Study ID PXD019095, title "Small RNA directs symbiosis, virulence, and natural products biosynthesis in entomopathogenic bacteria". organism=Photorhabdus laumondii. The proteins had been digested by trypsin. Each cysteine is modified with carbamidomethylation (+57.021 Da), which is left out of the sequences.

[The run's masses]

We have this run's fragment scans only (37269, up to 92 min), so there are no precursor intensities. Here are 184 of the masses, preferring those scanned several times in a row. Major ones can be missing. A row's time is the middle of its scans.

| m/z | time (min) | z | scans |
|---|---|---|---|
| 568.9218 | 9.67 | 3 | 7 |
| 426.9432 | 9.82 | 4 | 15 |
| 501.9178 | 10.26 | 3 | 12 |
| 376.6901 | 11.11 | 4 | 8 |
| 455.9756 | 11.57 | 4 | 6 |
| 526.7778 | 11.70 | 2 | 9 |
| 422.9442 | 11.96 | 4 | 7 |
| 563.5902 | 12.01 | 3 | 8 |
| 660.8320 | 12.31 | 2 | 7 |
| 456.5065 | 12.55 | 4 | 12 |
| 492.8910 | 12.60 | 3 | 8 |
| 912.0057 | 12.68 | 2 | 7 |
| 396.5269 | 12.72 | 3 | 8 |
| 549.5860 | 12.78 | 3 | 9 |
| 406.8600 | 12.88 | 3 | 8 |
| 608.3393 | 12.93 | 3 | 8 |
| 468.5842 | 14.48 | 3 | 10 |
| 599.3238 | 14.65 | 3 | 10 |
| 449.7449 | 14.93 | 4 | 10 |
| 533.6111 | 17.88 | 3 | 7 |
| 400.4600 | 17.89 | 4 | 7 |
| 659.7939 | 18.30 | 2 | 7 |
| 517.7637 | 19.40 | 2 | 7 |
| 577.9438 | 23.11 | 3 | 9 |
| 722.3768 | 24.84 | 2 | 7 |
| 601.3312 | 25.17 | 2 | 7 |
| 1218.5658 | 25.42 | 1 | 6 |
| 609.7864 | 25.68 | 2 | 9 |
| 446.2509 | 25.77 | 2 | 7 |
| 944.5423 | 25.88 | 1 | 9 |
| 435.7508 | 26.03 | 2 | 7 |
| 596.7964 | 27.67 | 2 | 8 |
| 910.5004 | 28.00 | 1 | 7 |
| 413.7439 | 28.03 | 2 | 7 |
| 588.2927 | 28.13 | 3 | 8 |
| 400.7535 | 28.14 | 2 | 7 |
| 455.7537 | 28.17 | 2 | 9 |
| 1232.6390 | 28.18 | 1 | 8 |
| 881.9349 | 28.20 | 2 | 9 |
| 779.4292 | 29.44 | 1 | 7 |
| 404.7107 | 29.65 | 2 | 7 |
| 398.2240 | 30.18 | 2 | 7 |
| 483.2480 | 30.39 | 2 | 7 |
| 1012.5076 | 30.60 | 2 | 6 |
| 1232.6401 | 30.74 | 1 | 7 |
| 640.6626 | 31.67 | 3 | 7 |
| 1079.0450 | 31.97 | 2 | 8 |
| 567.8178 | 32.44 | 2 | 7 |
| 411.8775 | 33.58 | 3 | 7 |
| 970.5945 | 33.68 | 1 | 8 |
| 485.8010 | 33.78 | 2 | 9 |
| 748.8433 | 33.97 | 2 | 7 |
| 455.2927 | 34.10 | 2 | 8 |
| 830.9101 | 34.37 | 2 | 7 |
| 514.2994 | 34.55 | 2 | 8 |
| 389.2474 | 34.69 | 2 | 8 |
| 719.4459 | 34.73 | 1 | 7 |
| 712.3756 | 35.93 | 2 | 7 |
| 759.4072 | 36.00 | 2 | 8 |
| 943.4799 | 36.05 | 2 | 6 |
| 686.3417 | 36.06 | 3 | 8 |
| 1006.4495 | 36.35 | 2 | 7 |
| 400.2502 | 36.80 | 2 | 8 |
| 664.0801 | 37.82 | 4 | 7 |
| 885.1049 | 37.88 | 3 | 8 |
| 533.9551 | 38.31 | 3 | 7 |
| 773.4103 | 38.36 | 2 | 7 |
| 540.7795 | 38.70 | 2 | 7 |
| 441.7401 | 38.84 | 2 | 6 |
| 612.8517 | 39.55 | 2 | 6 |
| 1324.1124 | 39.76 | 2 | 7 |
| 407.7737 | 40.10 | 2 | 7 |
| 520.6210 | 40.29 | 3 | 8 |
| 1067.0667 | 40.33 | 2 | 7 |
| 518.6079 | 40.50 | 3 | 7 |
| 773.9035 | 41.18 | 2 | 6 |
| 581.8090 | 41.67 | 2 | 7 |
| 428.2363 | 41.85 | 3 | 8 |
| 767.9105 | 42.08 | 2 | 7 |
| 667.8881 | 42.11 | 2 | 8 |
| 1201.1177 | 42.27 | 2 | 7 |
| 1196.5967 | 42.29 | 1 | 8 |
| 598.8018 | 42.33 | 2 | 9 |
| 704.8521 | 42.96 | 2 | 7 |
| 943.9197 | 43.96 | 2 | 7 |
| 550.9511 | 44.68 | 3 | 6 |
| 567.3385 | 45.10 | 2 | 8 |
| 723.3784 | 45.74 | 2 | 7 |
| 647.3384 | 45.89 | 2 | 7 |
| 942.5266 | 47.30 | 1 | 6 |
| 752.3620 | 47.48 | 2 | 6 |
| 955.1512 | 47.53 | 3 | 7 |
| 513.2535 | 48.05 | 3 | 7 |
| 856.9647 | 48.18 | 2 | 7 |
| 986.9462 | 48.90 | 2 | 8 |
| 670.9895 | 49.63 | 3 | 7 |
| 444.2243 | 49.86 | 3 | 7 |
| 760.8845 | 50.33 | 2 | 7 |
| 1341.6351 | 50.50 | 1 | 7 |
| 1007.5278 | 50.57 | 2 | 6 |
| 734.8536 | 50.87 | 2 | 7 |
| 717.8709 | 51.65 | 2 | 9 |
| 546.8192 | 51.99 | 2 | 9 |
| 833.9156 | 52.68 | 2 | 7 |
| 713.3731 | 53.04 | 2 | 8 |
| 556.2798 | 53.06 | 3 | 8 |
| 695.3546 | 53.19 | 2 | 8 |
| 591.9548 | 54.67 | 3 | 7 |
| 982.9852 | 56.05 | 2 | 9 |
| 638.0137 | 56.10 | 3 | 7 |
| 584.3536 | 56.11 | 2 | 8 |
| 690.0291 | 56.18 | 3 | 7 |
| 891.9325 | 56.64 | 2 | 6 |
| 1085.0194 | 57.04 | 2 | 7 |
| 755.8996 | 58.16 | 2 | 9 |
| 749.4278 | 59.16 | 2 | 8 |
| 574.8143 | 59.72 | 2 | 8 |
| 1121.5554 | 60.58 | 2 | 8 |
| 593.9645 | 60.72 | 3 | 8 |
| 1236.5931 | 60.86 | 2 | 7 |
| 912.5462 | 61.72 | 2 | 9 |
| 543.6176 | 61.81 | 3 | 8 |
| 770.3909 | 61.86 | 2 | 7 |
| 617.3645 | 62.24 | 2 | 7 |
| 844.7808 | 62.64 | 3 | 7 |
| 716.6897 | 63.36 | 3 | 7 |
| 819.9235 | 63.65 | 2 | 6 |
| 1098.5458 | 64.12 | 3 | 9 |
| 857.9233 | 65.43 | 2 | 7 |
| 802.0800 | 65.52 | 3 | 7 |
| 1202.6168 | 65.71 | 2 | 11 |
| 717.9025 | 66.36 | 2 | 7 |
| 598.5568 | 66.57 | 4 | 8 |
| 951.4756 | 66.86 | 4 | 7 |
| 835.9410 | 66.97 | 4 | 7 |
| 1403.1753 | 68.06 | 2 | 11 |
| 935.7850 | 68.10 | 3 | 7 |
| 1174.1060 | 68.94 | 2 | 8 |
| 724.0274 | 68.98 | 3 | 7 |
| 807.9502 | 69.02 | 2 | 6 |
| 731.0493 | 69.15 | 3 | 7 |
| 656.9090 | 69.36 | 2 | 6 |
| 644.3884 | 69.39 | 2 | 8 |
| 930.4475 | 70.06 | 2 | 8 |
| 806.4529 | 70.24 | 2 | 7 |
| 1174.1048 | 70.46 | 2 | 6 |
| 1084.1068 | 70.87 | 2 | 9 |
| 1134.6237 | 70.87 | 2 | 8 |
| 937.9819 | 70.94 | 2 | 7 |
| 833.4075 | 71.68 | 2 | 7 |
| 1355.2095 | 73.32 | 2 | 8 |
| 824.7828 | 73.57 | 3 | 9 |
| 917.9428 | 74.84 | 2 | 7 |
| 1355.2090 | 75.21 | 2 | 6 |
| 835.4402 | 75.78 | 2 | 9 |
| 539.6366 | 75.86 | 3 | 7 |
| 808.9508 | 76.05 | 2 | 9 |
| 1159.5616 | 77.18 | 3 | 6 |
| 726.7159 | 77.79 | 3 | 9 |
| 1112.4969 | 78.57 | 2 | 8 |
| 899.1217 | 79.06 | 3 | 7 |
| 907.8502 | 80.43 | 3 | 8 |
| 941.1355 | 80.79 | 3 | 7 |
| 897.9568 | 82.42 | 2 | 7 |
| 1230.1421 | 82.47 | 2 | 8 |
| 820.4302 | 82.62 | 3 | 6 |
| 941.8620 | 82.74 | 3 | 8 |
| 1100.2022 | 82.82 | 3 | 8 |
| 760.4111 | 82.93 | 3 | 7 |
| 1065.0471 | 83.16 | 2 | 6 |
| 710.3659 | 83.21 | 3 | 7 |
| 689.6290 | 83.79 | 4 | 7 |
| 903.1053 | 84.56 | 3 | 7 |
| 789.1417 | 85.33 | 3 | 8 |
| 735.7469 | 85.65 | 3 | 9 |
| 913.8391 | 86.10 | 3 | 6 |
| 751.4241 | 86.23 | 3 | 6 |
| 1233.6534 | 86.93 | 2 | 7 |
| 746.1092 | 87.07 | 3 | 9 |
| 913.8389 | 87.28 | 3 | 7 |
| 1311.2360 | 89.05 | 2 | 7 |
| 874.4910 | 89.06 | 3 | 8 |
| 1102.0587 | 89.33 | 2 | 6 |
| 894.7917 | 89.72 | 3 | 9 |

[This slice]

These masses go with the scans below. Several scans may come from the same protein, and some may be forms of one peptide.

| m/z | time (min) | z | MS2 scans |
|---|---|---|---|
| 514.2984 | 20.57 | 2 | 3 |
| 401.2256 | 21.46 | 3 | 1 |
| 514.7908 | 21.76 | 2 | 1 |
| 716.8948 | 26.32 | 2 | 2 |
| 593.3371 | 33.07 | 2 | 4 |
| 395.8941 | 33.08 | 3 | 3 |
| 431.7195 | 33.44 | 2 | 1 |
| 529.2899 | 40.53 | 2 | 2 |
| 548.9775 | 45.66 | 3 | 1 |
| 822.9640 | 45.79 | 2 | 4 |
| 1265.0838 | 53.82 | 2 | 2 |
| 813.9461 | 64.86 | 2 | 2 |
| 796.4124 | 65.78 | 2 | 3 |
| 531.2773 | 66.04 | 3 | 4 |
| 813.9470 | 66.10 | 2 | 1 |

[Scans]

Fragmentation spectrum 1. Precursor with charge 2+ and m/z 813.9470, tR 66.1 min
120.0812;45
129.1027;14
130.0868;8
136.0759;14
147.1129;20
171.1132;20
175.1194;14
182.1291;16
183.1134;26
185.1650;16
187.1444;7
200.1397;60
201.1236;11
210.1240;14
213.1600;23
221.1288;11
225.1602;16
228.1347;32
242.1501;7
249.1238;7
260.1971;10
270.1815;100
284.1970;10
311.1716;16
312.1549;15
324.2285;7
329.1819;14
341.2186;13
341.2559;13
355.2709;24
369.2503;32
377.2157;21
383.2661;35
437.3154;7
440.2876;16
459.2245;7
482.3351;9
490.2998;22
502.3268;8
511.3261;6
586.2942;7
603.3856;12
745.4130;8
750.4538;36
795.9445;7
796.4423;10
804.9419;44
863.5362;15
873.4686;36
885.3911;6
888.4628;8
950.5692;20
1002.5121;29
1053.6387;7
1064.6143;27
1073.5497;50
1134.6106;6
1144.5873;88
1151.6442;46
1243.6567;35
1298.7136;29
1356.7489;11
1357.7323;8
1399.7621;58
Best match: QVTFSNSIFIITTR
Reliability: near certain
Protein: Glutamate/aspartate ABC transporter substrate-binding protein (GPY51_11870, A0A6L9JJC4)
Marked peaks: 120.0812 = Imm-F | 175.1194 = y1 | 183.1134 = int VT-H2O | 200.1397 = a2 | 201.1236 = int VT | 210.1240 = b2-H2O | 221.1288 = int TF-CO | 228.1347 = b2 | 249.1238 = int TF | 311.1716 = b3-H2O | 312.1549 = b3-NH3 | 329.1819 = b3 | 377.2157 = y3 | 459.2245 = b4-NH3 | 490.2998 = y4 | 603.3856 = y5 | 750.4538 = y6 | 804.9419 = parent-H2O^2 | 863.5362 = y7 | 950.5692 = y8 | 1064.6143 = y9 | 1134.6106 = y10-NH3 | 1151.6442 = y10 | 1298.7136 = y11 | 1399.7621 = y12

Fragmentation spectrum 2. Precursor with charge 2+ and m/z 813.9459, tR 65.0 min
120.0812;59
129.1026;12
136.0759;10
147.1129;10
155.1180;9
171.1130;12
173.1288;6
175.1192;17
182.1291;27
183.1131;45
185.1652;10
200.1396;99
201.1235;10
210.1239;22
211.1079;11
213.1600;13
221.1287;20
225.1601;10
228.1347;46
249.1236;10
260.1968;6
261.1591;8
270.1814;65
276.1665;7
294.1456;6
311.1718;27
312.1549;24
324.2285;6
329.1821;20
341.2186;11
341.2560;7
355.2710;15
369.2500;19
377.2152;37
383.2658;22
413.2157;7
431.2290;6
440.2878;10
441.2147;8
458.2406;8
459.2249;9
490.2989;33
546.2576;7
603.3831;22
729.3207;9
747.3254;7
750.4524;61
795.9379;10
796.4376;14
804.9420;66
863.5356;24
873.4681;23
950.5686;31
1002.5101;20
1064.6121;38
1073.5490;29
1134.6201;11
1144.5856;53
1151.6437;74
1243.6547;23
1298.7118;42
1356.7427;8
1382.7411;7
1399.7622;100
Same precursor as scan 1. Shared peaks include that scan's y5, y6, y7, y8, y9, y10, y11 and y12.
Best match: QVTFSNSIFIITTR
Reliability: near certain
Protein: Glutamate/aspartate ABC transporter substrate-binding protein (GPY51_11870, A0A6L9JJC4)
Marked peaks: 120.0812 = Imm-F | 173.1288 = int VT-CO | 175.1192 = y1 | 183.1131 = int VT-H2O | 200.1396 = a2 | 201.1235 = int VT | 210.1239 = b2-H2O | 211.1079 = b2-NH3 | 221.1287 = int TF-CO | 228.1347 = b2 | 249.1236 = int TF | 261.1591 = int IF | 276.1665 = y2 | 311.1718 = b3-H2O | 312.1549 = b3-NH3 | 329.1821 = b3 | 377.2152 = y3 | 458.2406 = b4-H2O | 459.2249 = b4-NH3 | 490.2989 = y4 | 546.2576 = b5-NH3 | 603.3831 = y5 | 747.3254 = b7-NH3 | 750.4524 = y6 | 804.9420 = parent-H2O^2 | 863.5356 = y7 | 950.5686 = y8 | 1064.6121 = y9 | 1134.6201 = y10-NH3 | 1151.6437 = y10 | 1298.7118 = y11 | 1382.7411 = y12-NH3 | 1399.7622 = y12

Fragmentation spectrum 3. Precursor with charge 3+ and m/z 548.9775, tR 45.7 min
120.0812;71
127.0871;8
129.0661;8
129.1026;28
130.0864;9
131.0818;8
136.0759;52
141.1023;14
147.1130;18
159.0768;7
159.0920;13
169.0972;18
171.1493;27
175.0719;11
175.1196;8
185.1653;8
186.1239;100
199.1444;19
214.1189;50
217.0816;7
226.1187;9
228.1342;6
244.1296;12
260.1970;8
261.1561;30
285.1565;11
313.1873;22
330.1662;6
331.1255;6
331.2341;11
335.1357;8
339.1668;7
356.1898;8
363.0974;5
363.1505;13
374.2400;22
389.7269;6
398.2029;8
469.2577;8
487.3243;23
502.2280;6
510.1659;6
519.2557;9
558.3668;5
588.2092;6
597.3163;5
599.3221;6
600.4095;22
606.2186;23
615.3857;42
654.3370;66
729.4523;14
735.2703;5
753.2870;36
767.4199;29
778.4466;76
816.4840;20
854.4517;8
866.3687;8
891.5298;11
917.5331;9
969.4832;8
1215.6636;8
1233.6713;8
Best match: NVVVSAGTTSEILLNK
Reliability: near certain
Protein: Glutamate/aspartate ABC transporter substrate-binding protein (GPY51_11870, A0A6L9JJC4)
Marked peaks: 129.1026 = y1-H2O | 130.0864 = y1-NH3 | 131.0818 = y2^2 | 147.1130 = y1 | 186.1239 = a2 | 214.1189 = b2 | 244.1296 = y2-NH3 | 261.1561 = y2 | 313.1873 = b3 | 330.1662 = int SEI | 374.2400 = y3 | 487.3243 = y4 | 600.4095 = y5 | 729.4523 = y6 | 816.4840 = y7 | 917.5331 = y8 | 1215.6636 = y12-H2O | 1233.6713 = y12

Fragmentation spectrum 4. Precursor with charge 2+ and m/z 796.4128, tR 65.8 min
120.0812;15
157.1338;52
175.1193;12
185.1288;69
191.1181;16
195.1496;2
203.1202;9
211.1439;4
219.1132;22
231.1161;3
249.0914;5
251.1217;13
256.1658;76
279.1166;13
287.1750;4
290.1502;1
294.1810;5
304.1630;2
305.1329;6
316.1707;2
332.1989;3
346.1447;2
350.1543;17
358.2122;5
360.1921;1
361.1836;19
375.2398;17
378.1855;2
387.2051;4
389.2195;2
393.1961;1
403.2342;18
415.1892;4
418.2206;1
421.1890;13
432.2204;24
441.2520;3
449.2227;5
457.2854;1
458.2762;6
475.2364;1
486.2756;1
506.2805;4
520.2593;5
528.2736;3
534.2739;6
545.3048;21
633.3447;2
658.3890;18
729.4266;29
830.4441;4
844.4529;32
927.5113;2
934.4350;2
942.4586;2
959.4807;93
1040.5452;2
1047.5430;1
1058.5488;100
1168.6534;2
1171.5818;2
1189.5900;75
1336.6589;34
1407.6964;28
Best match: AIAFMVDDALLAGER
Reliability: near certain
Protein: Glutamate/aspartate ABC transporter substrate-binding protein (GPY51_11870, A0A6L9JJC4)
Marked peaks: 120.0812 = Imm-F | 157.1338 = a2 | 175.1193 = y1 | 185.1288 = b2 | 191.1181 = int AF-CO | 203.1202 = int MV-CO | 219.1132 = int AF | 231.1161 = int MV | 251.1217 = int FM-CO | 256.1658 = b3 | 279.1166 = int FM | 304.1630 = y2 | 332.1989 = int IAF | 346.1447 = int MVD | 350.1543 = int AFM | 361.1836 = y3 | 375.2398 = a4 | 378.1855 = int FMV | 403.2342 = b4 | 415.1892 = int DDAL | 432.2204 = y4 | 449.2227 = int AFMV | 506.2805 = a5 | 528.2736 = y5-NH3 | 534.2739 = b5 | 545.3048 = y5 | 633.3447 = b6 | 658.3890 = y6 | 729.4266 = y7 | 844.4529 = y8 | 934.4350 = b9 | 942.4586 = y9-NH3 | 959.4807 = y9 | 1040.5452 = y10-H2O | 1058.5488 = y10 | 1171.5818 = y11-H2O | 1189.5900 = y11 | 1336.6589 = y12 | 1407.6964 = y13

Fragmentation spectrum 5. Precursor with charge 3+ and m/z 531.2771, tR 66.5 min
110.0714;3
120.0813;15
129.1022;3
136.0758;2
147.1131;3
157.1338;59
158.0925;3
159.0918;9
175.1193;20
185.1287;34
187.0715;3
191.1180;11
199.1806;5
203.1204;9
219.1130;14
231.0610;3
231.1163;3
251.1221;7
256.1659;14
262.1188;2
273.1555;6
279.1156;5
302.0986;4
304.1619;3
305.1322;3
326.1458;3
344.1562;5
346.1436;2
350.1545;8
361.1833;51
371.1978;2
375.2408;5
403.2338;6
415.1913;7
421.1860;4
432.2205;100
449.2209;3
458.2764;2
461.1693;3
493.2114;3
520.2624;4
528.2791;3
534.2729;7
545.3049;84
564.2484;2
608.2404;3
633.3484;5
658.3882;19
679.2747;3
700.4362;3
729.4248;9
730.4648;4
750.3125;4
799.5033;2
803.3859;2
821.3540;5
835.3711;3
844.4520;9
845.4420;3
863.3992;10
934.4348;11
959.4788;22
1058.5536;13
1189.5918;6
Same neutral mass as scan 4, at another charge. The peaks in common include scan 4's y4, y5, y6, y7, y8, y9, y10 and y11.
Best match: AIAFMVDDALLAGER
Reliability: near certain
Protein: Glutamate/aspartate ABC transporter substrate-binding protein (GPY51_11870, A0A6L9JJC4)
Marked peaks: 120.0813 = Imm-F | 157.1338 = a2 | 158.0925 = y1-NH3 | 175.1193 = y1 | 185.1287 = b2 | 187.0715 = int DA | 191.1180 = int AF-CO | 203.1204 = int MV-CO | 219.1130 = int AF | 231.0610 = int DD | 231.1163 = int MV | 251.1221 = int FM-CO | 256.1659 = b3 | 273.1555 = y5^2 | 279.1156 = int FM | 302.0986 = int DDA | 304.1619 = y2 | 344.1562 = y3-NH3 | 346.1436 = int MVD | 350.1545 = int AFM | 361.1833 = y3 | 371.1978 = int LAGE | 375.2408 = a4 | 403.2338 = b4 | 415.1913 = y4-NH3 | 432.2205 = y4 | 449.2209 = int AFMV | 461.1693 = int MVDD | 493.2114 = int FMVD | 528.2791 = y5-NH3 | 534.2729 = b5 | 545.3049 = y5 | 633.3484 = b6 | 658.3882 = y6 | 729.4248 = y7 | 844.4520 = y8 | 845.4420 = y8 M+1 | 863.3992 = b8 | 934.4348 = b9 | 959.4788 = y9 | 1058.5536 = y10 | 1189.5918 = y11

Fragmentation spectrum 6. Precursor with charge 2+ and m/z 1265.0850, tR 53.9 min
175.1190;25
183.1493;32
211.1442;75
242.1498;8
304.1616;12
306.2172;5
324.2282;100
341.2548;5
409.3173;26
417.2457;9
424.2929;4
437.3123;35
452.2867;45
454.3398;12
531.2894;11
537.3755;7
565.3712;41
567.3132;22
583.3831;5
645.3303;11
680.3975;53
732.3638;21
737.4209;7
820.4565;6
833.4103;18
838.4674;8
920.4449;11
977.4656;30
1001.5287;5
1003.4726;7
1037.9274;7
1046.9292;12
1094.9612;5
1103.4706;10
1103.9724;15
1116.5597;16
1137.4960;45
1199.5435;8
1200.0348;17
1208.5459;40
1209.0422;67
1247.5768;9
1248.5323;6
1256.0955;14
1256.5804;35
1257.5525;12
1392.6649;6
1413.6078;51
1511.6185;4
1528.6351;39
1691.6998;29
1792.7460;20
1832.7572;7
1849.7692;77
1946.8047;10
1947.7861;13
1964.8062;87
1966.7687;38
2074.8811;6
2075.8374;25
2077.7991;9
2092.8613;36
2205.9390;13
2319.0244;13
Best match: IPLLQN[Deamidated]GTYDFECGSTSNNLER
Reliability: near certain
Protein: Glutamate/aspartate ABC transporter substrate-binding protein (GPY51_11870, A0A6L9JJC4)
Marked peaks: 175.1190 = y1 | 183.1493 = a2 | 211.1442 = b2 | 242.1498 = int LQ | 304.1616 = y2 | 306.2172 = b3-H2O | 324.2282 = b3 | 409.3173 = a4 | 417.2457 = y3 | 437.3123 = b4 | 452.2867 = int PLLQ | 531.2894 = y4 | 537.3755 = a5 | 565.3712 = b5 | 567.3132 = int PLLQN[Deamidated] | 645.3303 = y5 | 680.3975 = b6 | 732.3638 = y6 | 737.4209 = b7 | 820.4565 = b8-H2O | 833.4103 = y7 | 838.4674 = b8 | 920.4449 = y8 | 977.4656 = y9 | 1001.5287 = b9 | 1037.9274 = y18-H2O^2 | 1046.9292 = y18^2 | 1094.9612 = y19-NH3^2 | 1103.4706 = y19^2 | 1103.9724 = y19^2 M+1 | 1116.5597 = b10 | 1137.4960 = y10 | 1199.5435 = y21-H2O^2 | 1200.0348 = y21-NH3^2 | 1208.5459 = y21^2 | 1209.0422 = y21^2 M+1 | 1248.5323 = y11-H2O | 1256.5804 = parent-NH3^2 | 1392.6649 = b12 | 1413.6078 = y12 | 1511.6185 = y13-NH3 | 1528.6351 = y13 | 1691.6998 = y14 | 1792.7460 = y15 | 1849.7692 = y16 | 1964.8062 = y17 | 2075.8374 = y18-NH3 | 2092.8613 = y18 | 2205.9390 = y19 | 2319.0244 = y20

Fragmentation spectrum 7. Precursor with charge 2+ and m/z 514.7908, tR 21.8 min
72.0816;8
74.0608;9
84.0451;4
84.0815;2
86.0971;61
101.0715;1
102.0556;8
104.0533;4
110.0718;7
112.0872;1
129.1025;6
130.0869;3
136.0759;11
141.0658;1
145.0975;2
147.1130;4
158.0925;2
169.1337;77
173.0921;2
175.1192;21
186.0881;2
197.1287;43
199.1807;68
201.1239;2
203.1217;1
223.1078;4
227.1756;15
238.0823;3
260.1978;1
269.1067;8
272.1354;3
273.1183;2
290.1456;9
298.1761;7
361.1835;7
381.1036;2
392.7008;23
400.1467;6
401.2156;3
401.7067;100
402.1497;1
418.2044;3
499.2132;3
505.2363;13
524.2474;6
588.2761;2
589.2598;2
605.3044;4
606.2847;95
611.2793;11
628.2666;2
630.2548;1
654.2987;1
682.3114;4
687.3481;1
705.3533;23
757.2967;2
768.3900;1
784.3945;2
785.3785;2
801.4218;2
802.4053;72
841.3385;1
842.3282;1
Best match: LIPVTSQN[Deamidated]R
Reliability: near certain
Protein: Glutamate/aspartate ABC transporter substrate-binding protein (GPY51_11870, A0A6L9JJC4)
Marked peaks: 72.0816 = Imm-V | 74.0608 = Imm-T | 84.0451 = Imm-Q-NH3 | 86.0971 = Imm-L/I | 101.0715 = Imm-Q | 112.0872 = Imm-R-NH3 | 158.0925 = y1-NH3 | 169.1337 = int PV-CO | 175.1192 = y1 | 197.1287 = int PV | 199.1807 = a2 | 201.1239 = int VT | 227.1756 = b2 | 272.1354 = y2-H2O | 273.1183 = y2-NH3 | 290.1456 = y2 | 298.1761 = int PVT | 392.7008 = y7-H2O^2 | 401.7067 = y7^2 | 418.2044 = y3 | 505.2363 = y4 | 588.2761 = y5-H2O | 589.2598 = y5-NH3 | 606.2847 = y5 | 687.3481 = y6-H2O | 705.3533 = y6 | 784.3945 = y7-H2O | 785.3785 = y7-NH3 | 802.4053 = y7

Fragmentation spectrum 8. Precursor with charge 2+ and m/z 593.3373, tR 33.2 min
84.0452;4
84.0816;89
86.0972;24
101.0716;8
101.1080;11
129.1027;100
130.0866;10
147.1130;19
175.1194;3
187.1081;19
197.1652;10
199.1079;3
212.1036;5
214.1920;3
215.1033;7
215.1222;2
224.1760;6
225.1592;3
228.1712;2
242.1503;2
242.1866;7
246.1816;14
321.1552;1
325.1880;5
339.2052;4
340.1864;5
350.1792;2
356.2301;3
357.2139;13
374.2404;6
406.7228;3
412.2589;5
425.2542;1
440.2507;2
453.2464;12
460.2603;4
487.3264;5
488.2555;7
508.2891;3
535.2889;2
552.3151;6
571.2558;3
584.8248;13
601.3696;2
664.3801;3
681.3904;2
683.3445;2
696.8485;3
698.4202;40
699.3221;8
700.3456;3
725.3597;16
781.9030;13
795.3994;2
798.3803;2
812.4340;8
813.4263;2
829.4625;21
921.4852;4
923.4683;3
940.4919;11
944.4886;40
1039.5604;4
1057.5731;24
Best match: KLDMPNLQVK
Reliability: near certain
Protein: Glutamate/aspartate ABC transporter substrate-binding protein (GPY51_11870, A0A6L9JJC4)
Marked peaks: 84.0452 = Imm-Q-NH3 | 84.0816 = Imm-K-NH3 | 86.0972 = Imm-L/I | 101.0716 = Imm-Q | 101.1080 = a1 | 129.1027 = y1-H2O | 130.0866 = y1-NH3 | 147.1130 = y1 | 212.1036 = int PN | 214.1920 = a2 | 224.1760 = b2-H2O | 225.1592 = b2-NH3 | 228.1712 = y2-H2O | 242.1503 = int LQ | 242.1866 = b2 | 246.1816 = y2 | 325.1880 = int PNL | 339.2052 = b3-H2O | 340.1864 = b3-NH3 | 350.1792 = b6^2 | 356.2301 = y3-H2O | 357.2139 = b3 | 374.2404 = y3 | 406.7228 = b7^2 | 453.2464 = int PNLQ | 460.2603 = a4 | 487.3264 = y4 | 488.2555 = b4 | 552.3151 = int PNLQV | 584.8248 = parent-NH3^2 | 601.3696 = y5 | 681.3904 = y6-NH3 | 698.4202 = y6 | 812.4340 = b7 | 813.4263 = b7 M+1 | 829.4625 = y7 | 923.4683 = b8-NH3 | 940.4919 = b8 | 944.4886 = y8 | 1039.5604 = b9 | 1057.5731 = y9

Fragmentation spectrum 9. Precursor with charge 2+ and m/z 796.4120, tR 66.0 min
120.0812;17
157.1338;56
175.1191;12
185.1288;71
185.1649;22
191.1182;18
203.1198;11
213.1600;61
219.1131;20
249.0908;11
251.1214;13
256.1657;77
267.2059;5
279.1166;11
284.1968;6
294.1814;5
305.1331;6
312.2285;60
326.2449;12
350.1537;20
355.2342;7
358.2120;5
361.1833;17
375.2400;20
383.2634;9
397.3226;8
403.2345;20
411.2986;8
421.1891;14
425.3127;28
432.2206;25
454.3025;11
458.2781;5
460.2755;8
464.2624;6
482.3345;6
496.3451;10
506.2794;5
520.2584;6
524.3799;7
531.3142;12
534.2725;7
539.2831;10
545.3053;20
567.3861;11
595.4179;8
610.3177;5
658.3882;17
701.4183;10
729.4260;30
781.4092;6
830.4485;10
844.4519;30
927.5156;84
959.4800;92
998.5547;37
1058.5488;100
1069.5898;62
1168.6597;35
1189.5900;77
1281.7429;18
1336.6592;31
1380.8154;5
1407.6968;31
The same neutral mass as scan 5, at another charge. Recurring here: that scan's y4, y5, y6, y7, y8, y9, y10 and y11.
Best match: AIAFMVDDALLAGER
Reliability: near certain
Protein: Glutamate/aspartate ABC transporter substrate-binding protein (GPY51_11870, A0A6L9JJC4)
Marked peaks: 120.0812 = Imm-F | 157.1338 = a2 | 175.1191 = y1 | 185.1288 = b2 | 191.1182 = int AF-CO | 219.1131 = int AF | 251.1214 = int FM-CO | 256.1657 = b3 | 279.1166 = int FM | 350.1537 = int AFM | 355.2342 = int LLAG | 361.1833 = y3 | 375.2400 = a4 | 403.2345 = b4 | 432.2206 = y4 | 506.2794 = a5 | 534.2725 = b5 | 545.3053 = y5 | 658.3882 = y6 | 729.4260 = y7 | 844.4519 = y8 | 959.4800 = y9 | 1058.5488 = y10 | 1189.5900 = y11 | 1336.6592 = y12 | 1407.6968 = y13
Likely interfering peptide: VLVLVAAPEGIAALEK, charge 2, m/z 796.99; its peaks: 213.1600 = b2 | 312.2285 = b3 | 425.3127 = b4 | 460.2755 = y4 | 524.3799 = b5 | 531.3142 = y5 | 595.4179 = b6 | 701.4183 = y7 | 927.5156 = y9 | 998.5547 = y10 | 1069.5898 = y11 | 1168.6597 = y12 | 1281.7429 = y13 | 1380.8154 = y14

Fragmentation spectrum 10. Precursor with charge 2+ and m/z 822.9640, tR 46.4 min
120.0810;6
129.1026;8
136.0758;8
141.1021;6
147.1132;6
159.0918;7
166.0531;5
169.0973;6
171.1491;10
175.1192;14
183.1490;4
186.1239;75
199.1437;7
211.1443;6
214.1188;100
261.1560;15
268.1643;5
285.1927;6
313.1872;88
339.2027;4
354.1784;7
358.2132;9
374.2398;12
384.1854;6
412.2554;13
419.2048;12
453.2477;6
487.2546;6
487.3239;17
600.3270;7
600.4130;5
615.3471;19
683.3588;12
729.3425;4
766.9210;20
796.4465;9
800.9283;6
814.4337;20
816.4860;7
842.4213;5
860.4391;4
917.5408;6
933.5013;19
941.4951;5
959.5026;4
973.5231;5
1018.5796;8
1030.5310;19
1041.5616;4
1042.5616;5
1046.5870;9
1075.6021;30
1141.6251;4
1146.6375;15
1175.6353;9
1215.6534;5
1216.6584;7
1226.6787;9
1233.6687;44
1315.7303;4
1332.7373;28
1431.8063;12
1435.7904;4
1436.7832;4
The same neutral mass as scan 3, in a different charge state. The peaks in common include that scan's b3, y1, y2, y3, y4, y5, y7 and y12.
Best match: NVVVSAGTTSEILLNK
Reliability: near certain
Protein: Glutamate/aspartate ABC transporter substrate-binding protein (GPY51_11870, A0A6L9JJC4)
Marked peaks: 129.1026 = y1-H2O | 147.1132 = y1 | 171.1491 = int VV-CO | 186.1239 = a2 | 199.1437 = int VV | 214.1188 = b2 | 261.1560 = y2 | 285.1927 = a3 | 313.1872 = b3 | 374.2398 = y3 | 412.2554 = b4 | 487.3239 = y4 | 600.4130 = y5 | 816.4860 = y7 | 1018.5796 = y9 | 1075.6021 = y10 | 1146.6375 = y11 | 1215.6534 = y12-H2O | 1216.6584 = y12-H2O M+1 | 1233.6687 = y12 | 1332.7373 = y13 | 1431.8063 = y14

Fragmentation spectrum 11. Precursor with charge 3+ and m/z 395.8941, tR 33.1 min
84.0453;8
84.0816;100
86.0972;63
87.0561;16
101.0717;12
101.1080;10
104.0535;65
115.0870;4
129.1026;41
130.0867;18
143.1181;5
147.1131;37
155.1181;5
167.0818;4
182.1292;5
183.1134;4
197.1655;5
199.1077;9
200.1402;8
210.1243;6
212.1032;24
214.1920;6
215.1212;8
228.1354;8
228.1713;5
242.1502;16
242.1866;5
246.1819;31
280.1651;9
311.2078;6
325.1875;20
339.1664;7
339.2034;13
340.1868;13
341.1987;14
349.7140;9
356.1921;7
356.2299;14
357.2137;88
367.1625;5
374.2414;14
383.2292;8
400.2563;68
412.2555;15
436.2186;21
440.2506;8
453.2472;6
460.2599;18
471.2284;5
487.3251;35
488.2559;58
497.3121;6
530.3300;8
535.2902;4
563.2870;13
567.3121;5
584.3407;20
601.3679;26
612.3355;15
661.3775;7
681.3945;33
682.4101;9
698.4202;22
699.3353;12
The same neutral mass as scan 8, in a different charge state and at about the same time. The peaks in common include that scan's b3, b4, y1, y2, y3, y4, y5 and y6.
Best match: KLDMPNLQVK
Reliability: near certain
Protein: Glutamate/aspartate ABC transporter substrate-binding protein (GPY51_11870, A0A6L9JJC4)
Marked peaks: 84.0453 = Imm-Q-NH3 | 84.0816 = Imm-K-NH3 | 86.0972 = Imm-L/I | 87.0561 = Imm-N | 101.0717 = Imm-Q | 101.1080 = a1 | 104.0535 = Imm-M | 129.1026 = y1-H2O | 130.0867 = y1-NH3 | 147.1131 = y1 | 200.1402 = int NL-CO | 212.1032 = int PN | 214.1920 = a2 | 228.1354 = int NL | 228.1713 = y2-H2O | 242.1502 = int LQ | 242.1866 = b2 | 246.1819 = y2 | 325.1875 = int PNL | 339.2034 = b3-H2O | 340.1868 = b3-NH3 | 341.1987 = y6-NH3^2 | 349.7140 = y6^2 | 356.1921 = int NLQ | 356.2299 = y3-H2O | 357.2137 = b3 | 374.2414 = y3 | 453.2472 = int PNLQ | 460.2599 = a4 | 471.2284 = b4-NH3 | 487.3251 = y4 | 488.2559 = b4 | 584.3407 = y5-NH3 | 601.3679 = y5 | 681.3945 = y6-NH3 | 698.4202 = y6

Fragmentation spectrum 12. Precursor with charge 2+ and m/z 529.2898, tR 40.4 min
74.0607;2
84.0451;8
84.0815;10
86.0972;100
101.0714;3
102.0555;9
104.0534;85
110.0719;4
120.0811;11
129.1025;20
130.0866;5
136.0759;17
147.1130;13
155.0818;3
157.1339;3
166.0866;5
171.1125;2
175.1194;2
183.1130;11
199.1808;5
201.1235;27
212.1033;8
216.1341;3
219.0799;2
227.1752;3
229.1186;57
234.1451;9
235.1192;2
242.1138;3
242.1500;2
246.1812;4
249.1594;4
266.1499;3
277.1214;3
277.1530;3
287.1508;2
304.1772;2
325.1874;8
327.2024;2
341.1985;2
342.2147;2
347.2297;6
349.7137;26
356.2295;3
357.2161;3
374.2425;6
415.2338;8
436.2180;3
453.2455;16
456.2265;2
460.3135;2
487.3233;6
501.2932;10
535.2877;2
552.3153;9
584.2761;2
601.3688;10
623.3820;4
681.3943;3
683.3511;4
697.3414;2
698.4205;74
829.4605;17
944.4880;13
Compared with scan 8, the neutral mass is about 128.10 Da lighter. Recurring here: scan 8's y1, y2, y3, y4, y5, y6, y7 and y8. Moved by the same mass: that scan's b3 to 229.1186 (b2 here).
Best match: LDMPNLQVK
Reliability: near certain
Protein: Glutamate/aspartate ABC transporter substrate-binding protein (GPY51_11870, A0A6L9JJC4)
Marked peaks: 84.0451 = Imm-Q-NH3 | 84.0815 = Imm-K-NH3 | 86.0972 = Imm-L/I | 101.0714 = Imm-Q | 104.0534 = Imm-M | 129.1025 = y1-H2O | 130.0866 = y1-NH3 | 147.1130 = y1 | 201.1235 = a2 | 212.1033 = int PN | 229.1186 = b2 | 242.1500 = int LQ | 246.1812 = y2 | 325.1874 = int PNL | 341.1985 = y6-NH3^2 | 349.7137 = y6^2 | 356.2295 = y3-H2O | 357.2161 = y3-NH3 | 374.2425 = y3 | 415.2338 = y7^2 | 453.2455 = int PNLQ | 456.2265 = int MPNL | 487.3233 = y4 | 552.3153 = int PNLQV | 601.3688 = y5 | 681.3943 = y6-NH3 | 698.4205 = y6 | 829.4605 = y7 | 944.4880 = y8

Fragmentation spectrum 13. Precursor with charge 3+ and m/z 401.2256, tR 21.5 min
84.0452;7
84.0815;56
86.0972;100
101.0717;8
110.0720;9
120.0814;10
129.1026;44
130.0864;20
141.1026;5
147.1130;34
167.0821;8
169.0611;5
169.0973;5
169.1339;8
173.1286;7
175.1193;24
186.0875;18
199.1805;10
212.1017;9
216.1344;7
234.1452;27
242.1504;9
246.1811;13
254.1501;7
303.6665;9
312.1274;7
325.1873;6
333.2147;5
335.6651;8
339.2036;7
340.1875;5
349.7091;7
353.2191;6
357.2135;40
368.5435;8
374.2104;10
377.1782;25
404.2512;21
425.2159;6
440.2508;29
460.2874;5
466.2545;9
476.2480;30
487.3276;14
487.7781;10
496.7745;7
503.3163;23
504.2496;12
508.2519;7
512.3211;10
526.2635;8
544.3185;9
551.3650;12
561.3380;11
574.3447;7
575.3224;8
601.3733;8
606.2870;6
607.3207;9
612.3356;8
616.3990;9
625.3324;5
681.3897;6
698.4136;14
Against scan 11, this peptide measures about 15.99 Da heavier. The peaks in common include that scan's b3, y1, y2, y4, y5, y6 and y6^2. Shifted by that mass: that scan's b4 to 504.2496.
Best match: KLDM[Oxidation]PNLQVK
Reliability: near certain
Protein: Glutamate/aspartate ABC transporter substrate-binding protein (GPY51_11870, A0A6L9JJC4)
Marked peaks: 84.0452 = Imm-Q-NH3 | 84.0815 = Imm-K-NH3 | 86.0972 = Imm-L/I | 101.0717 = Imm-Q | 129.1026 = y1-H2O | 130.0864 = y1-NH3 | 147.1130 = y1 | 246.1811 = y2 | 325.1873 = int PNL | 339.2036 = b3-H2O | 340.1875 = b3-NH3 | 349.7091 = y6^2 | 357.2135 = b3 | 440.2508 = b4-CH4SO | 476.2480 = a4 | 487.3276 = y4 | 504.2496 = b4 | 601.3733 = y5 | 681.3897 = y6-NH3 | 698.4136 = y6
Likely interfering peptide: LLRPAM[Oxidation]VAVSK, charge 3, m/z 400.91; its peaks: 234.1452 = y2 | 333.2147 = y3 | 404.2512 = y4 | 503.3163 = y5 | 551.3650 = b5

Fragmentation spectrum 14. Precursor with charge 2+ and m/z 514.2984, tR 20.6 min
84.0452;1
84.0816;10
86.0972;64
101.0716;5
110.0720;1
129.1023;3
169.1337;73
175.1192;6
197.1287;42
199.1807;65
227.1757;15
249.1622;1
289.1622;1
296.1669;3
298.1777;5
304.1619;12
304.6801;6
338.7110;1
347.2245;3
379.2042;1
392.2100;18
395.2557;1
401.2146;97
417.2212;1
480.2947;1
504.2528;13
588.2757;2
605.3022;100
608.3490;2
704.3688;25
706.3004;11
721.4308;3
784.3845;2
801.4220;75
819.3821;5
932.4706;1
Compared with scan 7, the neutral mass is about 0.98 Da lighter. Recurring here: scan 7's b2 and y1. Shifted by that mass: that scan's y2 to 289.1622, y3 to 417.2212, y4 to 504.2528, y5 to 605.3022, y6 to 704.3688.
Best match: LIPVTSQNR
Reliability: near certain
Protein: Glutamate/aspartate ABC transporter substrate-binding protein (GPY51_11870, A0A6L9JJC4)
Marked peaks: 84.0452 = Imm-Q-NH3 | 86.0972 = Imm-L/I | 101.0716 = Imm-Q | 169.1337 = int PV-CO | 175.1192 = y1 | 197.1287 = int PV | 199.1807 = a2 | 227.1757 = b2 | 289.1622 = y2 | 298.1777 = int PVT | 392.2100 = y7-H2O^2 | 401.2146 = y7^2 | 417.2212 = y3 | 504.2528 = y4 | 588.2757 = y5-NH3 | 605.3022 = y5 | 704.3688 = y6 | 721.4308 = b7-H2O | 801.4220 = y7

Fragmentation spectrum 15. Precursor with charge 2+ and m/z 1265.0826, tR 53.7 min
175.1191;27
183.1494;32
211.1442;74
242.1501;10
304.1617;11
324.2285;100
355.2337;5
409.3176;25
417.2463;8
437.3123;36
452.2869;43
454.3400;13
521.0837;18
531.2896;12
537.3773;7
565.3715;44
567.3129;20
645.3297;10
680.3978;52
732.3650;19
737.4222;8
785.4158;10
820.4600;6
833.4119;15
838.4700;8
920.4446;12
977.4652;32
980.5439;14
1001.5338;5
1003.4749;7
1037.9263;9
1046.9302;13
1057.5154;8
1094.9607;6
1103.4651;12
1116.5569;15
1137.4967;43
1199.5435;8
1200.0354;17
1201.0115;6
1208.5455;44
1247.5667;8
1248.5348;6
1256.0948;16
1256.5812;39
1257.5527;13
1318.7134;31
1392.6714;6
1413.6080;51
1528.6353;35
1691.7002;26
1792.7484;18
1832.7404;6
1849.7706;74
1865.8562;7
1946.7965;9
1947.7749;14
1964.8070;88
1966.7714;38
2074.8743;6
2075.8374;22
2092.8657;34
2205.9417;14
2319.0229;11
The same precursor as scan 6 and at about the same time. Recurring here: that scan's y16, y17, y18, y18^2, y19, y19^2, y20 and y21^2.
Best match: IPLLQN[Deamidated]GTYDFECGSTSNNLER
Reliability: near certain
Protein: Glutamate/aspartate ABC transporter substrate-binding protein (GPY51_11870, A0A6L9JJC4)
Marked peaks: 175.1191 = y1 | 183.1494 = a2 | 211.1442 = b2 | 242.1501 = int LQ | 304.1617 = y2 | 324.2285 = b3 | 355.2337 = int LLQ | 409.3176 = a4 | 417.2463 = y3 | 437.3123 = b4 | 452.2869 = int PLLQ | 531.2896 = y4 | 537.3773 = a5 | 565.3715 = b5 | 567.3129 = int PLLQN[Deamidated] | 645.3297 = y5 | 680.3978 = b6 | 732.3650 = y6 | 737.4222 = b7 | 820.4600 = b8-H2O | 833.4119 = y7 | 838.4700 = b8 | 920.4446 = y8 | 977.4652 = y9 | 1001.5338 = b9 | 1037.9263 = y18-H2O^2 | 1046.9302 = y18^2 | 1094.9607 = y19-NH3^2 | 1103.4651 = y19^2 | 1116.5569 = b10 | 1137.4967 = y10 | 1199.5435 = y21-H2O^2 | 1200.0354 = y21-NH3^2 | 1208.5455 = y21^2 | 1248.5348 = y11-H2O | 1256.5812 = parent-NH3^2 | 1392.6714 = b12 | 1413.6080 = y12 | 1528.6353 = y13 | 1691.7002 = y14 | 1792.7484 = y15 | 1832.7404 = y16-NH3 | 1849.7706 = y16 | 1946.7965 = y17-H2O | 1947.7749 = y17-NH3 | 1964.8070 = y17 | 2075.8374 = y18-NH3 | 2092.8657 = y18 | 2205.9417 = y19 | 2319.0229 = y20

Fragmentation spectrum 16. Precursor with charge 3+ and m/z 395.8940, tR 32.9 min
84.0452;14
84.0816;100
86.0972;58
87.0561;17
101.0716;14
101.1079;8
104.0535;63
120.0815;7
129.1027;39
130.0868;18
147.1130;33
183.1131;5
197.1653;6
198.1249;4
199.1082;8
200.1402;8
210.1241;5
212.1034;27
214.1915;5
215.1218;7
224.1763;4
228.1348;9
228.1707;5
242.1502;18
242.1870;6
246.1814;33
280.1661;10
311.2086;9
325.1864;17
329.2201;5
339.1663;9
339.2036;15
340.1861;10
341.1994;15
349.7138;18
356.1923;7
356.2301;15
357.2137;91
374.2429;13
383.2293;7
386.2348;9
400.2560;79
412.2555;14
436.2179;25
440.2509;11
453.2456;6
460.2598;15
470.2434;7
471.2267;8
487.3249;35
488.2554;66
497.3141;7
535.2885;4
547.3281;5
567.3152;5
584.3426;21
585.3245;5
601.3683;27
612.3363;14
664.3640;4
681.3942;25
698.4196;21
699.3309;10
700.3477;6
Same neutral mass as scan 8, in a different charge state and at about the same time. The peaks in common include that scan's b3, b4, y1, y2, y3, y4, y5 and y6.
Best match: KLDMPNLQVK
Reliability: near certain
Protein: Glutamate/aspartate ABC transporter substrate-binding protein (GPY51_11870, A0A6L9JJC4)
Marked peaks: 84.0452 = Imm-Q-NH3 | 84.0816 = Imm-K-NH3 | 86.0972 = Imm-L/I | 87.0561 = Imm-N | 101.0716 = Imm-Q | 101.1079 = a1 | 104.0535 = Imm-M | 129.1027 = y1-H2O | 130.0868 = y1-NH3 | 147.1130 = y1 | 200.1402 = int NL-CO | 212.1034 = int PN | 214.1915 = a2 | 224.1763 = b2-H2O | 228.1348 = int NL | 228.1707 = y2-H2O | 242.1502 = int LQ | 242.1870 = b2 | 246.1814 = y2 | 325.1864 = int PNL | 329.2201 = a3 | 339.2036 = b3-H2O | 340.1861 = b3-NH3 | 341.1994 = y6-NH3^2 | 349.7138 = y6^2 | 356.1923 = int NLQ | 356.2301 = y3-H2O | 357.2137 = b3 | 374.2429 = y3 | 453.2456 = int PNLQ | 460.2598 = a4 | 470.2434 = b4-H2O | 471.2267 = b4-NH3 | 487.3249 = y4 | 488.2554 = b4 | 584.3426 = y5-NH3 | 601.3683 = y5 | 681.3942 = y6-NH3 | 698.4196 = y6

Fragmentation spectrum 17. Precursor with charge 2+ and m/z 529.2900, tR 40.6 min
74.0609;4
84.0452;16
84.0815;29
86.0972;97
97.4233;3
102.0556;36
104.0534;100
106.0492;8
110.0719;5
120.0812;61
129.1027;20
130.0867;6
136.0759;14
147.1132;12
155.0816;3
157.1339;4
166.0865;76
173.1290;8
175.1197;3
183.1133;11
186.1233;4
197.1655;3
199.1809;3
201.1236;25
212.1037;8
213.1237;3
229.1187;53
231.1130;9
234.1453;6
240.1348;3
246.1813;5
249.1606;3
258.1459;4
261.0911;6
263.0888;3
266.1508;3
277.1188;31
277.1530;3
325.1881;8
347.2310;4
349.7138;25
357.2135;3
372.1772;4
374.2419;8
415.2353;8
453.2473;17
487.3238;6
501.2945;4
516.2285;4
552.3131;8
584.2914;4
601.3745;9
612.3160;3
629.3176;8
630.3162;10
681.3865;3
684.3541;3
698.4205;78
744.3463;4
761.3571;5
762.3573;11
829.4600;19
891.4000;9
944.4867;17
Same precursor as scan 12 and at about the same time. Recurring here: scan 12's y3, y4, y5, y6, y6^2, y7, y7^2 and y8.
Best match: LDMPNLQVK
Reliability: near certain
Protein: Glutamate/aspartate ABC transporter substrate-binding protein (GPY51_11870, A0A6L9JJC4)
Marked peaks: 84.0452 = Imm-Q-NH3 | 84.0815 = Imm-K-NH3 | 86.0972 = Imm-L/I | 104.0534 = Imm-M | 129.1027 = y1-H2O | 130.0867 = y1-NH3 | 147.1132 = y1 | 201.1236 = a2 | 212.1037 = int PN | 229.1187 = b2 | 246.1813 = y2 | 325.1881 = int PNL | 349.7138 = y6^2 | 357.2135 = y3-NH3 | 374.2419 = y3 | 415.2353 = y7^2 | 453.2473 = int PNLQ | 487.3238 = y4 | 552.3131 = int PNLQV | 601.3745 = y5 | 681.3865 = y6-NH3 | 698.4205 = y6 | 829.4600 = y7 | 944.4867 = y8

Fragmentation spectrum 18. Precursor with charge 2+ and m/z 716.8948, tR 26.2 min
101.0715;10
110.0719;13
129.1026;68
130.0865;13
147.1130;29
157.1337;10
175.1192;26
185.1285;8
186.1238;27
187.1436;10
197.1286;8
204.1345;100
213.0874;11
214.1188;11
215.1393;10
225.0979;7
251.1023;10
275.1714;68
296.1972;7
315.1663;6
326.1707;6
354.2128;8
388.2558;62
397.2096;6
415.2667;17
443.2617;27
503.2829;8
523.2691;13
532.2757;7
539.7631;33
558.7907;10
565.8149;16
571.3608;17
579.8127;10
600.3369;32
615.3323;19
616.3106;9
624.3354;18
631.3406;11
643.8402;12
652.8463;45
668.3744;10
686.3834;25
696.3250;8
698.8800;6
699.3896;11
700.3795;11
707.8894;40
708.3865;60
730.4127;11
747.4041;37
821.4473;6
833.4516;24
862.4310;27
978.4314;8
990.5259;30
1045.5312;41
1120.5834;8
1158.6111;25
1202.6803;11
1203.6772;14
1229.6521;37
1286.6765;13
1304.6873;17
Best match: KGSGIKDFPDLAGK
Reliability: near certain
Protein: Glutamate/aspartate ABC transporter substrate-binding protein (GPY51_11870, A0A6L9JJC4)
Marked peaks: 129.1026 = y1-H2O | 130.0865 = y1-NH3 | 147.1130 = y1 | 157.1337 = int LA-CO | 185.1285 = int LA | 186.1238 = b2 | 204.1345 = y2 | 213.0874 = int PD | 275.1714 = y3 | 315.1663 = int GSGI | 326.1707 = int PDL | 388.2558 = y4 | 397.2096 = int PDLA | 415.2667 = a5 | 443.2617 = b5 | 503.2829 = y5 | 523.2691 = b10^2 | 571.3608 = b6 | 579.8127 = b11^2 | 600.3369 = y6 | 615.3323 = b12^2 | 624.3354 = y12^2 | 643.8402 = b13^2 | 652.8463 = y13^2 | 668.3744 = b7-H2O | 686.3834 = b7 | 707.8894 = parent-H2O^2 | 708.3865 = parent-NH3^2 | 747.4041 = y7 | 833.4516 = b8 | 862.4310 = y8 | 990.5259 = y9 | 1045.5312 = b10 | 1158.6111 = b11 | 1229.6521 = b12 | 1286.6765 = b13 | 1304.6873 = y13

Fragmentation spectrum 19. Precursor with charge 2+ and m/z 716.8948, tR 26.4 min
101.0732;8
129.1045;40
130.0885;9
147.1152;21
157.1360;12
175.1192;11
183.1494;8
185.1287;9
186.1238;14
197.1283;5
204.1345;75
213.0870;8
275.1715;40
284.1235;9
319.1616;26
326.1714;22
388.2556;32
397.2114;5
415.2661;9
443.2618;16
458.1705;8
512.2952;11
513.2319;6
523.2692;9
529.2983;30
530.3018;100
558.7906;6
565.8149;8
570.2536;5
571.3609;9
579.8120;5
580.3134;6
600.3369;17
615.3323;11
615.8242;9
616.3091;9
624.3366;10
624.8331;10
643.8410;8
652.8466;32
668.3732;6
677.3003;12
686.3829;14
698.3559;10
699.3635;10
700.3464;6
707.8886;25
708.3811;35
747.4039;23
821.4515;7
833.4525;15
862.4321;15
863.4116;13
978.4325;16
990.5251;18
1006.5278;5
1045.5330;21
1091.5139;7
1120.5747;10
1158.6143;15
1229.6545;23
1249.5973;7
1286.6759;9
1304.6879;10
The same precursor as scan 18 and at about the same time. The peaks in common include scan 18's y4, y6, y7, y8, y9, y12^2, y13 and y13^2.
Best match: KGSGIKDFPDLAGK
Reliability: near certain
Protein: Glutamate/aspartate ABC transporter substrate-binding protein (GPY51_11870, A0A6L9JJC4)
Marked peaks: 129.1045 = y1-H2O | 130.0885 = y1-NH3 | 147.1152 = y1 | 157.1360 = int LA-CO | 185.1287 = int LA | 186.1238 = b2 | 204.1345 = y2 | 213.0870 = int PD | 275.1715 = y3 | 326.1714 = int PDL | 388.2556 = y4 | 397.2114 = int PDLA | 415.2661 = a5 | 443.2618 = b5 | 523.2692 = b10^2 | 571.3609 = b6 | 579.8120 = b11^2 | 580.3134 = b11^2 M+1 | 600.3369 = y6 | 615.3323 = b12^2 | 615.8242 = y12-NH3^2 | 624.3366 = y12^2 | 624.8331 = y12^2 M+1 | 643.8410 = b13^2 | 652.8466 = y13^2 | 668.3732 = b7-H2O | 686.3829 = b7 | 707.8886 = parent-H2O^2 | 708.3811 = parent-NH3^2 | 747.4039 = y7 | 833.4525 = b8 | 862.4321 = y8 | 990.5251 = y9 | 1045.5330 = b10 | 1158.6143 = b11 | 1229.6545 = b12 | 1286.6759 = b13 | 1304.6879 = y13

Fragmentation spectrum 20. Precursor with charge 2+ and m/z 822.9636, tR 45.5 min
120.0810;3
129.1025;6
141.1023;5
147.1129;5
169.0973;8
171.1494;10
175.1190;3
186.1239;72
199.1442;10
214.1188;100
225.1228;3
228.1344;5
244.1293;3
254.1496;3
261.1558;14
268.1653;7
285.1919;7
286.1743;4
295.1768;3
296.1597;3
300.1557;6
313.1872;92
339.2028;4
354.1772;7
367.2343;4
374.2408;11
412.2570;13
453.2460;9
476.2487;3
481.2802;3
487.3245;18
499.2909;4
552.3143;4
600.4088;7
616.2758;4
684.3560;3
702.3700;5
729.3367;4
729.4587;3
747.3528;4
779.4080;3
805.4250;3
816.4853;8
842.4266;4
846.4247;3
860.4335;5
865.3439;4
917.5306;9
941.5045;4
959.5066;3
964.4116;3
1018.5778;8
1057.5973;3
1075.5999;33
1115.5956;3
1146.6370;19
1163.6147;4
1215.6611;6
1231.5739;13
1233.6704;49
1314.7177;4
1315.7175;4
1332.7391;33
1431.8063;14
The same precursor as scan 10. Shared peaks include scan 10's y5, y7, y9, y10, y11, y12, y13 and y14.
Best match: NVVVSAGTTSEILLNK
Reliability: near certain
Protein: Glutamate/aspartate ABC transporter substrate-binding protein (GPY51_11870, A0A6L9JJC4)
Marked peaks: 129.1025 = y1-H2O | 147.1129 = y1 | 171.1494 = int VV-CO | 186.1239 = a2 | 199.1442 = int VV | 214.1188 = b2 | 228.1344 = int LN | 244.1293 = y2-NH3 | 261.1558 = y2 | 268.1653 = int VVS-H2O | 285.1919 = a3 | 286.1743 = int VVS | 295.1768 = b3-H2O | 296.1597 = b3-NH3 | 313.1872 = b3 | 374.2408 = y3 | 412.2570 = b4 | 481.2802 = b5-H2O | 487.3245 = y4 | 499.2909 = b5 | 552.3143 = b6-H2O | 600.4088 = y5 | 816.4853 = y7 | 917.5306 = y8 | 1018.5778 = y9 | 1057.5973 = y10-H2O | 1075.5999 = y10 | 1146.6370 = y11 | 1215.6611 = y12-H2O | 1233.6704 = y12 | 1314.7177 = y13-H2O | 1315.7175 = y13-NH3 | 1332.7391 = y13 | 1431.8063 = y14
Likely interfering peptide: ELGIPAVVGCGDATER, charge 2, m/z 822.41; its peaks: 175.1190 = y1 | 300.1557 = b3 | 476.2487 = y4 | 865.3439 = y8 | 964.4116 = y9 | 1231.5739 = y12

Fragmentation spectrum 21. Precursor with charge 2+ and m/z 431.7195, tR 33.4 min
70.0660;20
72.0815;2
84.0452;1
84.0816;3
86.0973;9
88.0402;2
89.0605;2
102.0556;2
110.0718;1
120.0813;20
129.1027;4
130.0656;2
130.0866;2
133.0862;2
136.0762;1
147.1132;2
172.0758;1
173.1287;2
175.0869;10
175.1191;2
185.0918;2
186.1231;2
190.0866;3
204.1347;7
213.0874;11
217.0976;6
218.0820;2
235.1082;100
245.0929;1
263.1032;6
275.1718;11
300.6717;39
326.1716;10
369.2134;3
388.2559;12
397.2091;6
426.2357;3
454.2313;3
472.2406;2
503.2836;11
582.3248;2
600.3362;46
Relative to scan 18, the neutral mass is about 570.35 Da lighter. The peaks in common include that scan's y1, y2, y3, y4, y5 and y6. Moved by the same mass: scan 18's b8 to 263.1032 (b2 here).
Best match: DFPDLAGK
Reliability: near certain
Protein: Glutamate/aspartate ABC transporter substrate-binding protein (GPY51_11870, A0A6L9JJC4)
Marked peaks: 70.0660 = Imm-P | 84.0816 = Imm-K-NH3 | 86.0973 = Imm-L/I | 88.0402 = a1 | 120.0813 = Imm-F | 129.1027 = y1-H2O | 130.0866 = y1-NH3 | 147.1132 = y1 | 185.0918 = int PD-CO | 186.1231 = y2-H2O | 204.1347 = y2 | 213.0874 = int PD | 235.1082 = a2 | 245.0929 = b2-H2O | 263.1032 = b2 | 275.1718 = y3 | 300.6717 = y6^2 | 326.1716 = int PDL | 388.2559 = y4 | 397.2091 = int PDLA | 454.2313 = int PDLAG | 503.2836 = y5 | 582.3248 = y6-H2O | 600.3362 = y6

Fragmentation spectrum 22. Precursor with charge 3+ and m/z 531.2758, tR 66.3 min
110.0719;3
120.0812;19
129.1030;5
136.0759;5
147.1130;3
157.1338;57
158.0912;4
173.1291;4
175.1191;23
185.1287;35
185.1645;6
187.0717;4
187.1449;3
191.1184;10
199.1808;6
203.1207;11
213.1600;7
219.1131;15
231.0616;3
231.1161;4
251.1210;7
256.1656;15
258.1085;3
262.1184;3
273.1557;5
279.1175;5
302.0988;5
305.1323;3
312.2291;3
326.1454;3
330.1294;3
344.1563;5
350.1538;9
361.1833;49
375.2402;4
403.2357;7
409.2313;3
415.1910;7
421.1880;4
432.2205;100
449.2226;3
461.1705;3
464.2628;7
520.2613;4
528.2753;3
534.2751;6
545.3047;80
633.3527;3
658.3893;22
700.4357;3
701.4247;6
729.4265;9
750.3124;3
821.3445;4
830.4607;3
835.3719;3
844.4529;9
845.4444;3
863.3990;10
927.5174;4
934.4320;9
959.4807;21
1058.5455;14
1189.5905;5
Same neutral mass as scan 9, at another charge and at about the same time. Recurring here: scan 9's y4, y5, y6, y7, y8, y9, y10 and y11.
Best match: AIAFMVDDALLAGER
Reliability: near certain
Protein: Glutamate/aspartate ABC transporter substrate-binding protein (GPY51_11870, A0A6L9JJC4)
Marked peaks: 120.0812 = Imm-F | 157.1338 = a2 | 158.0912 = y1-NH3 | 175.1191 = y1 | 185.1287 = b2 | 187.0717 = int DA | 191.1184 = int AF-CO | 203.1207 = int MV-CO | 219.1131 = int AF | 231.0616 = int DD | 231.1161 = int MV | 251.1210 = int FM-CO | 256.1656 = b3 | 258.1085 = int AGE | 273.1557 = y5^2 | 279.1175 = int FM | 302.0988 = int DDA | 330.1294 = int VDD | 344.1563 = y3-NH3 | 350.1538 = int AFM | 361.1833 = y3 | 375.2402 = a4 | 403.2357 = b4 | 415.1910 = y4-NH3 | 432.2205 = y4 | 449.2226 = int AFMV | 461.1705 = int MVDD | 528.2753 = y5-NH3 | 534.2751 = b5 | 545.3047 = y5 | 658.3893 = y6 | 729.4265 = y7 | 844.4529 = y8 | 845.4444 = y8 M+1 | 863.3990 = b8 | 934.4320 = b9 | 959.4807 = y9 | 1058.5455 = y10 | 1189.5905 = y11
Likely interfering peptide: VLVLVAAPEGIAALEK, charge 3, m/z 531.66; its peaks: 147.1130 = y1 | 213.1600 = b2 | 312.2291 = b3 | 701.4247 = y7 | 830.4607 = y8 | 927.5174 = y9

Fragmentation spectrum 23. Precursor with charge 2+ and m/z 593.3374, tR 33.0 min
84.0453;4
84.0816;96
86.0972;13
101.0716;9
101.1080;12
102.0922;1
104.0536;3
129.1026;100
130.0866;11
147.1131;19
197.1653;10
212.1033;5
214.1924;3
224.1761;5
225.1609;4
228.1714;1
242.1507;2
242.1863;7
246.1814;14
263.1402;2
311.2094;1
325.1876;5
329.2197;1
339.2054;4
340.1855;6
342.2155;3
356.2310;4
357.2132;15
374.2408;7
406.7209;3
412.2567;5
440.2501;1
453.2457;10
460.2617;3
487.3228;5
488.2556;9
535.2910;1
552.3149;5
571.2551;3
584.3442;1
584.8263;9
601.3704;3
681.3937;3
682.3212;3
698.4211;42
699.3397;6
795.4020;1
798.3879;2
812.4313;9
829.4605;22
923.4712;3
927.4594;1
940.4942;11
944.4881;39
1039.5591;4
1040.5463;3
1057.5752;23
Same neutral mass as scan 16, in a different charge state and at about the same time. The peaks in common include scan 16's b3, b4, y1, y2, y3, y4, y5 and y6.
Best match: KLDMPNLQVK
Reliability: near certain
Protein: Glutamate/aspartate ABC transporter substrate-binding protein (GPY51_11870, A0A6L9JJC4)
Marked peaks: 84.0453 = Imm-Q-NH3 | 84.0816 = Imm-K-NH3 | 86.0972 = Imm-L/I | 101.0716 = Imm-Q | 101.1080 = a1 | 104.0536 = Imm-M | 129.1026 = y1-H2O | 130.0866 = y1-NH3 | 147.1131 = y1 | 212.1033 = int PN | 214.1924 = a2 | 224.1761 = b2-H2O | 225.1609 = b2-NH3 | 228.1714 = y2-H2O | 242.1507 = int LQ | 242.1863 = b2 | 246.1814 = y2 | 325.1876 = int PNL | 329.2197 = a3 | 339.2054 = b3-H2O | 340.1855 = b3-NH3 | 356.2310 = y3-H2O | 357.2132 = b3 | 374.2408 = y3 | 406.7209 = b7^2 | 453.2457 = int PNLQ | 460.2617 = a4 | 487.3228 = y4 | 488.2556 = b4 | 552.3149 = int PNLQV | 584.8263 = parent-NH3^2 | 601.3704 = y5 | 681.3937 = y6-NH3 | 682.3212 = b6-NH3 | 698.4211 = y6 | 795.4020 = b7-NH3 | 812.4313 = b7 | 829.4605 = y7 | 923.4712 = b8-NH3 | 927.4594 = y8-NH3 | 940.4942 = b8 | 944.4881 = y8 | 1039.5591 = b9 | 1040.5463 = y9-NH3 | 1057.5752 = y9

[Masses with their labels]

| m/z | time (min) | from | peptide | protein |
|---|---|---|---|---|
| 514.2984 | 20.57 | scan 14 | LIPVTSQNR | Glutamate/aspartate ABC transporter substrate-binding protein (A0A6L9JJC4) |
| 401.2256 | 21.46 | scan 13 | KLDM[Oxidation]PNLQVK | Glutamate/aspartate ABC transporter substrate-binding protein (A0A6L9JJC4) |
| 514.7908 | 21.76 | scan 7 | LIPVTSQN[Deamidated]R | Glutamate/aspartate ABC transporter substrate-binding protein (A0A6L9JJC4) |
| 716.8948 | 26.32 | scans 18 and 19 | KGSGIKDFPDLAGK | Glutamate/aspartate ABC transporter substrate-binding protein (A0A6L9JJC4) |
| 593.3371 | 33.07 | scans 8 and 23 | KLDMPNLQVK | Glutamate/aspartate ABC transporter substrate-binding protein (A0A6L9JJC4) |
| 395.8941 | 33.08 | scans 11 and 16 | KLDMPNLQVK | Glutamate/aspartate ABC transporter substrate-binding protein (A0A6L9JJC4) |
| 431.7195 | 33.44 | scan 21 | DFPDLAGK | Glutamate/aspartate ABC transporter substrate-binding protein (A0A6L9JJC4) |
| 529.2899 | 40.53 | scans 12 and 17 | LDMPNLQVK | Glutamate/aspartate ABC transporter substrate-binding protein (A0A6L9JJC4) |
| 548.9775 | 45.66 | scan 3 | NVVVSAGTTSEILLNK | Glutamate/aspartate ABC transporter substrate-binding protein (A0A6L9JJC4) |
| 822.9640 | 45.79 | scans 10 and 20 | NVVVSAGTTSEILLNK | Glutamate/aspartate ABC transporter substrate-binding protein (A0A6L9JJC4) |
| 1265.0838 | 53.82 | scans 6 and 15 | IPLLQN[Deamidated]GTYDFECGSTSNNLER | Glutamate/aspartate ABC transporter substrate-binding protein (A0A6L9JJC4) |
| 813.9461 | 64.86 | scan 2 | QVTFSNSIFIITTR | Glutamate/aspartate ABC transporter substrate-binding protein (A0A6L9JJC4) |
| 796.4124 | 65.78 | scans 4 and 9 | AIAFMVDDALLAGER | Glutamate/aspartate ABC transporter substrate-binding protein (A0A6L9JJC4) |
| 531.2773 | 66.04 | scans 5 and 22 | AIAFMVDDALLAGER | Glutamate/aspartate ABC transporter substrate-binding protein (A0A6L9JJC4) |
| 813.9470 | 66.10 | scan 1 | QVTFSNSIFIITTR | Glutamate/aspartate ABC transporter substrate-binding protein (A0A6L9JJC4) |

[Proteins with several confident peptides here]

- Scans 1, 2, 3, 4, 5, 6, 7, 8, 9, 10, 11, 12, 13, 14, 15, 16, 17, 18, 19, 20, 21, 22 and 23: 9 peptides of Glutamate/aspartate ABC transporter substrate-binding protein (GPY51_11870, A0A6L9JJC4). These scans cover residues 75-115, 118-131, 136-165 and 194-208 of its 297 residues.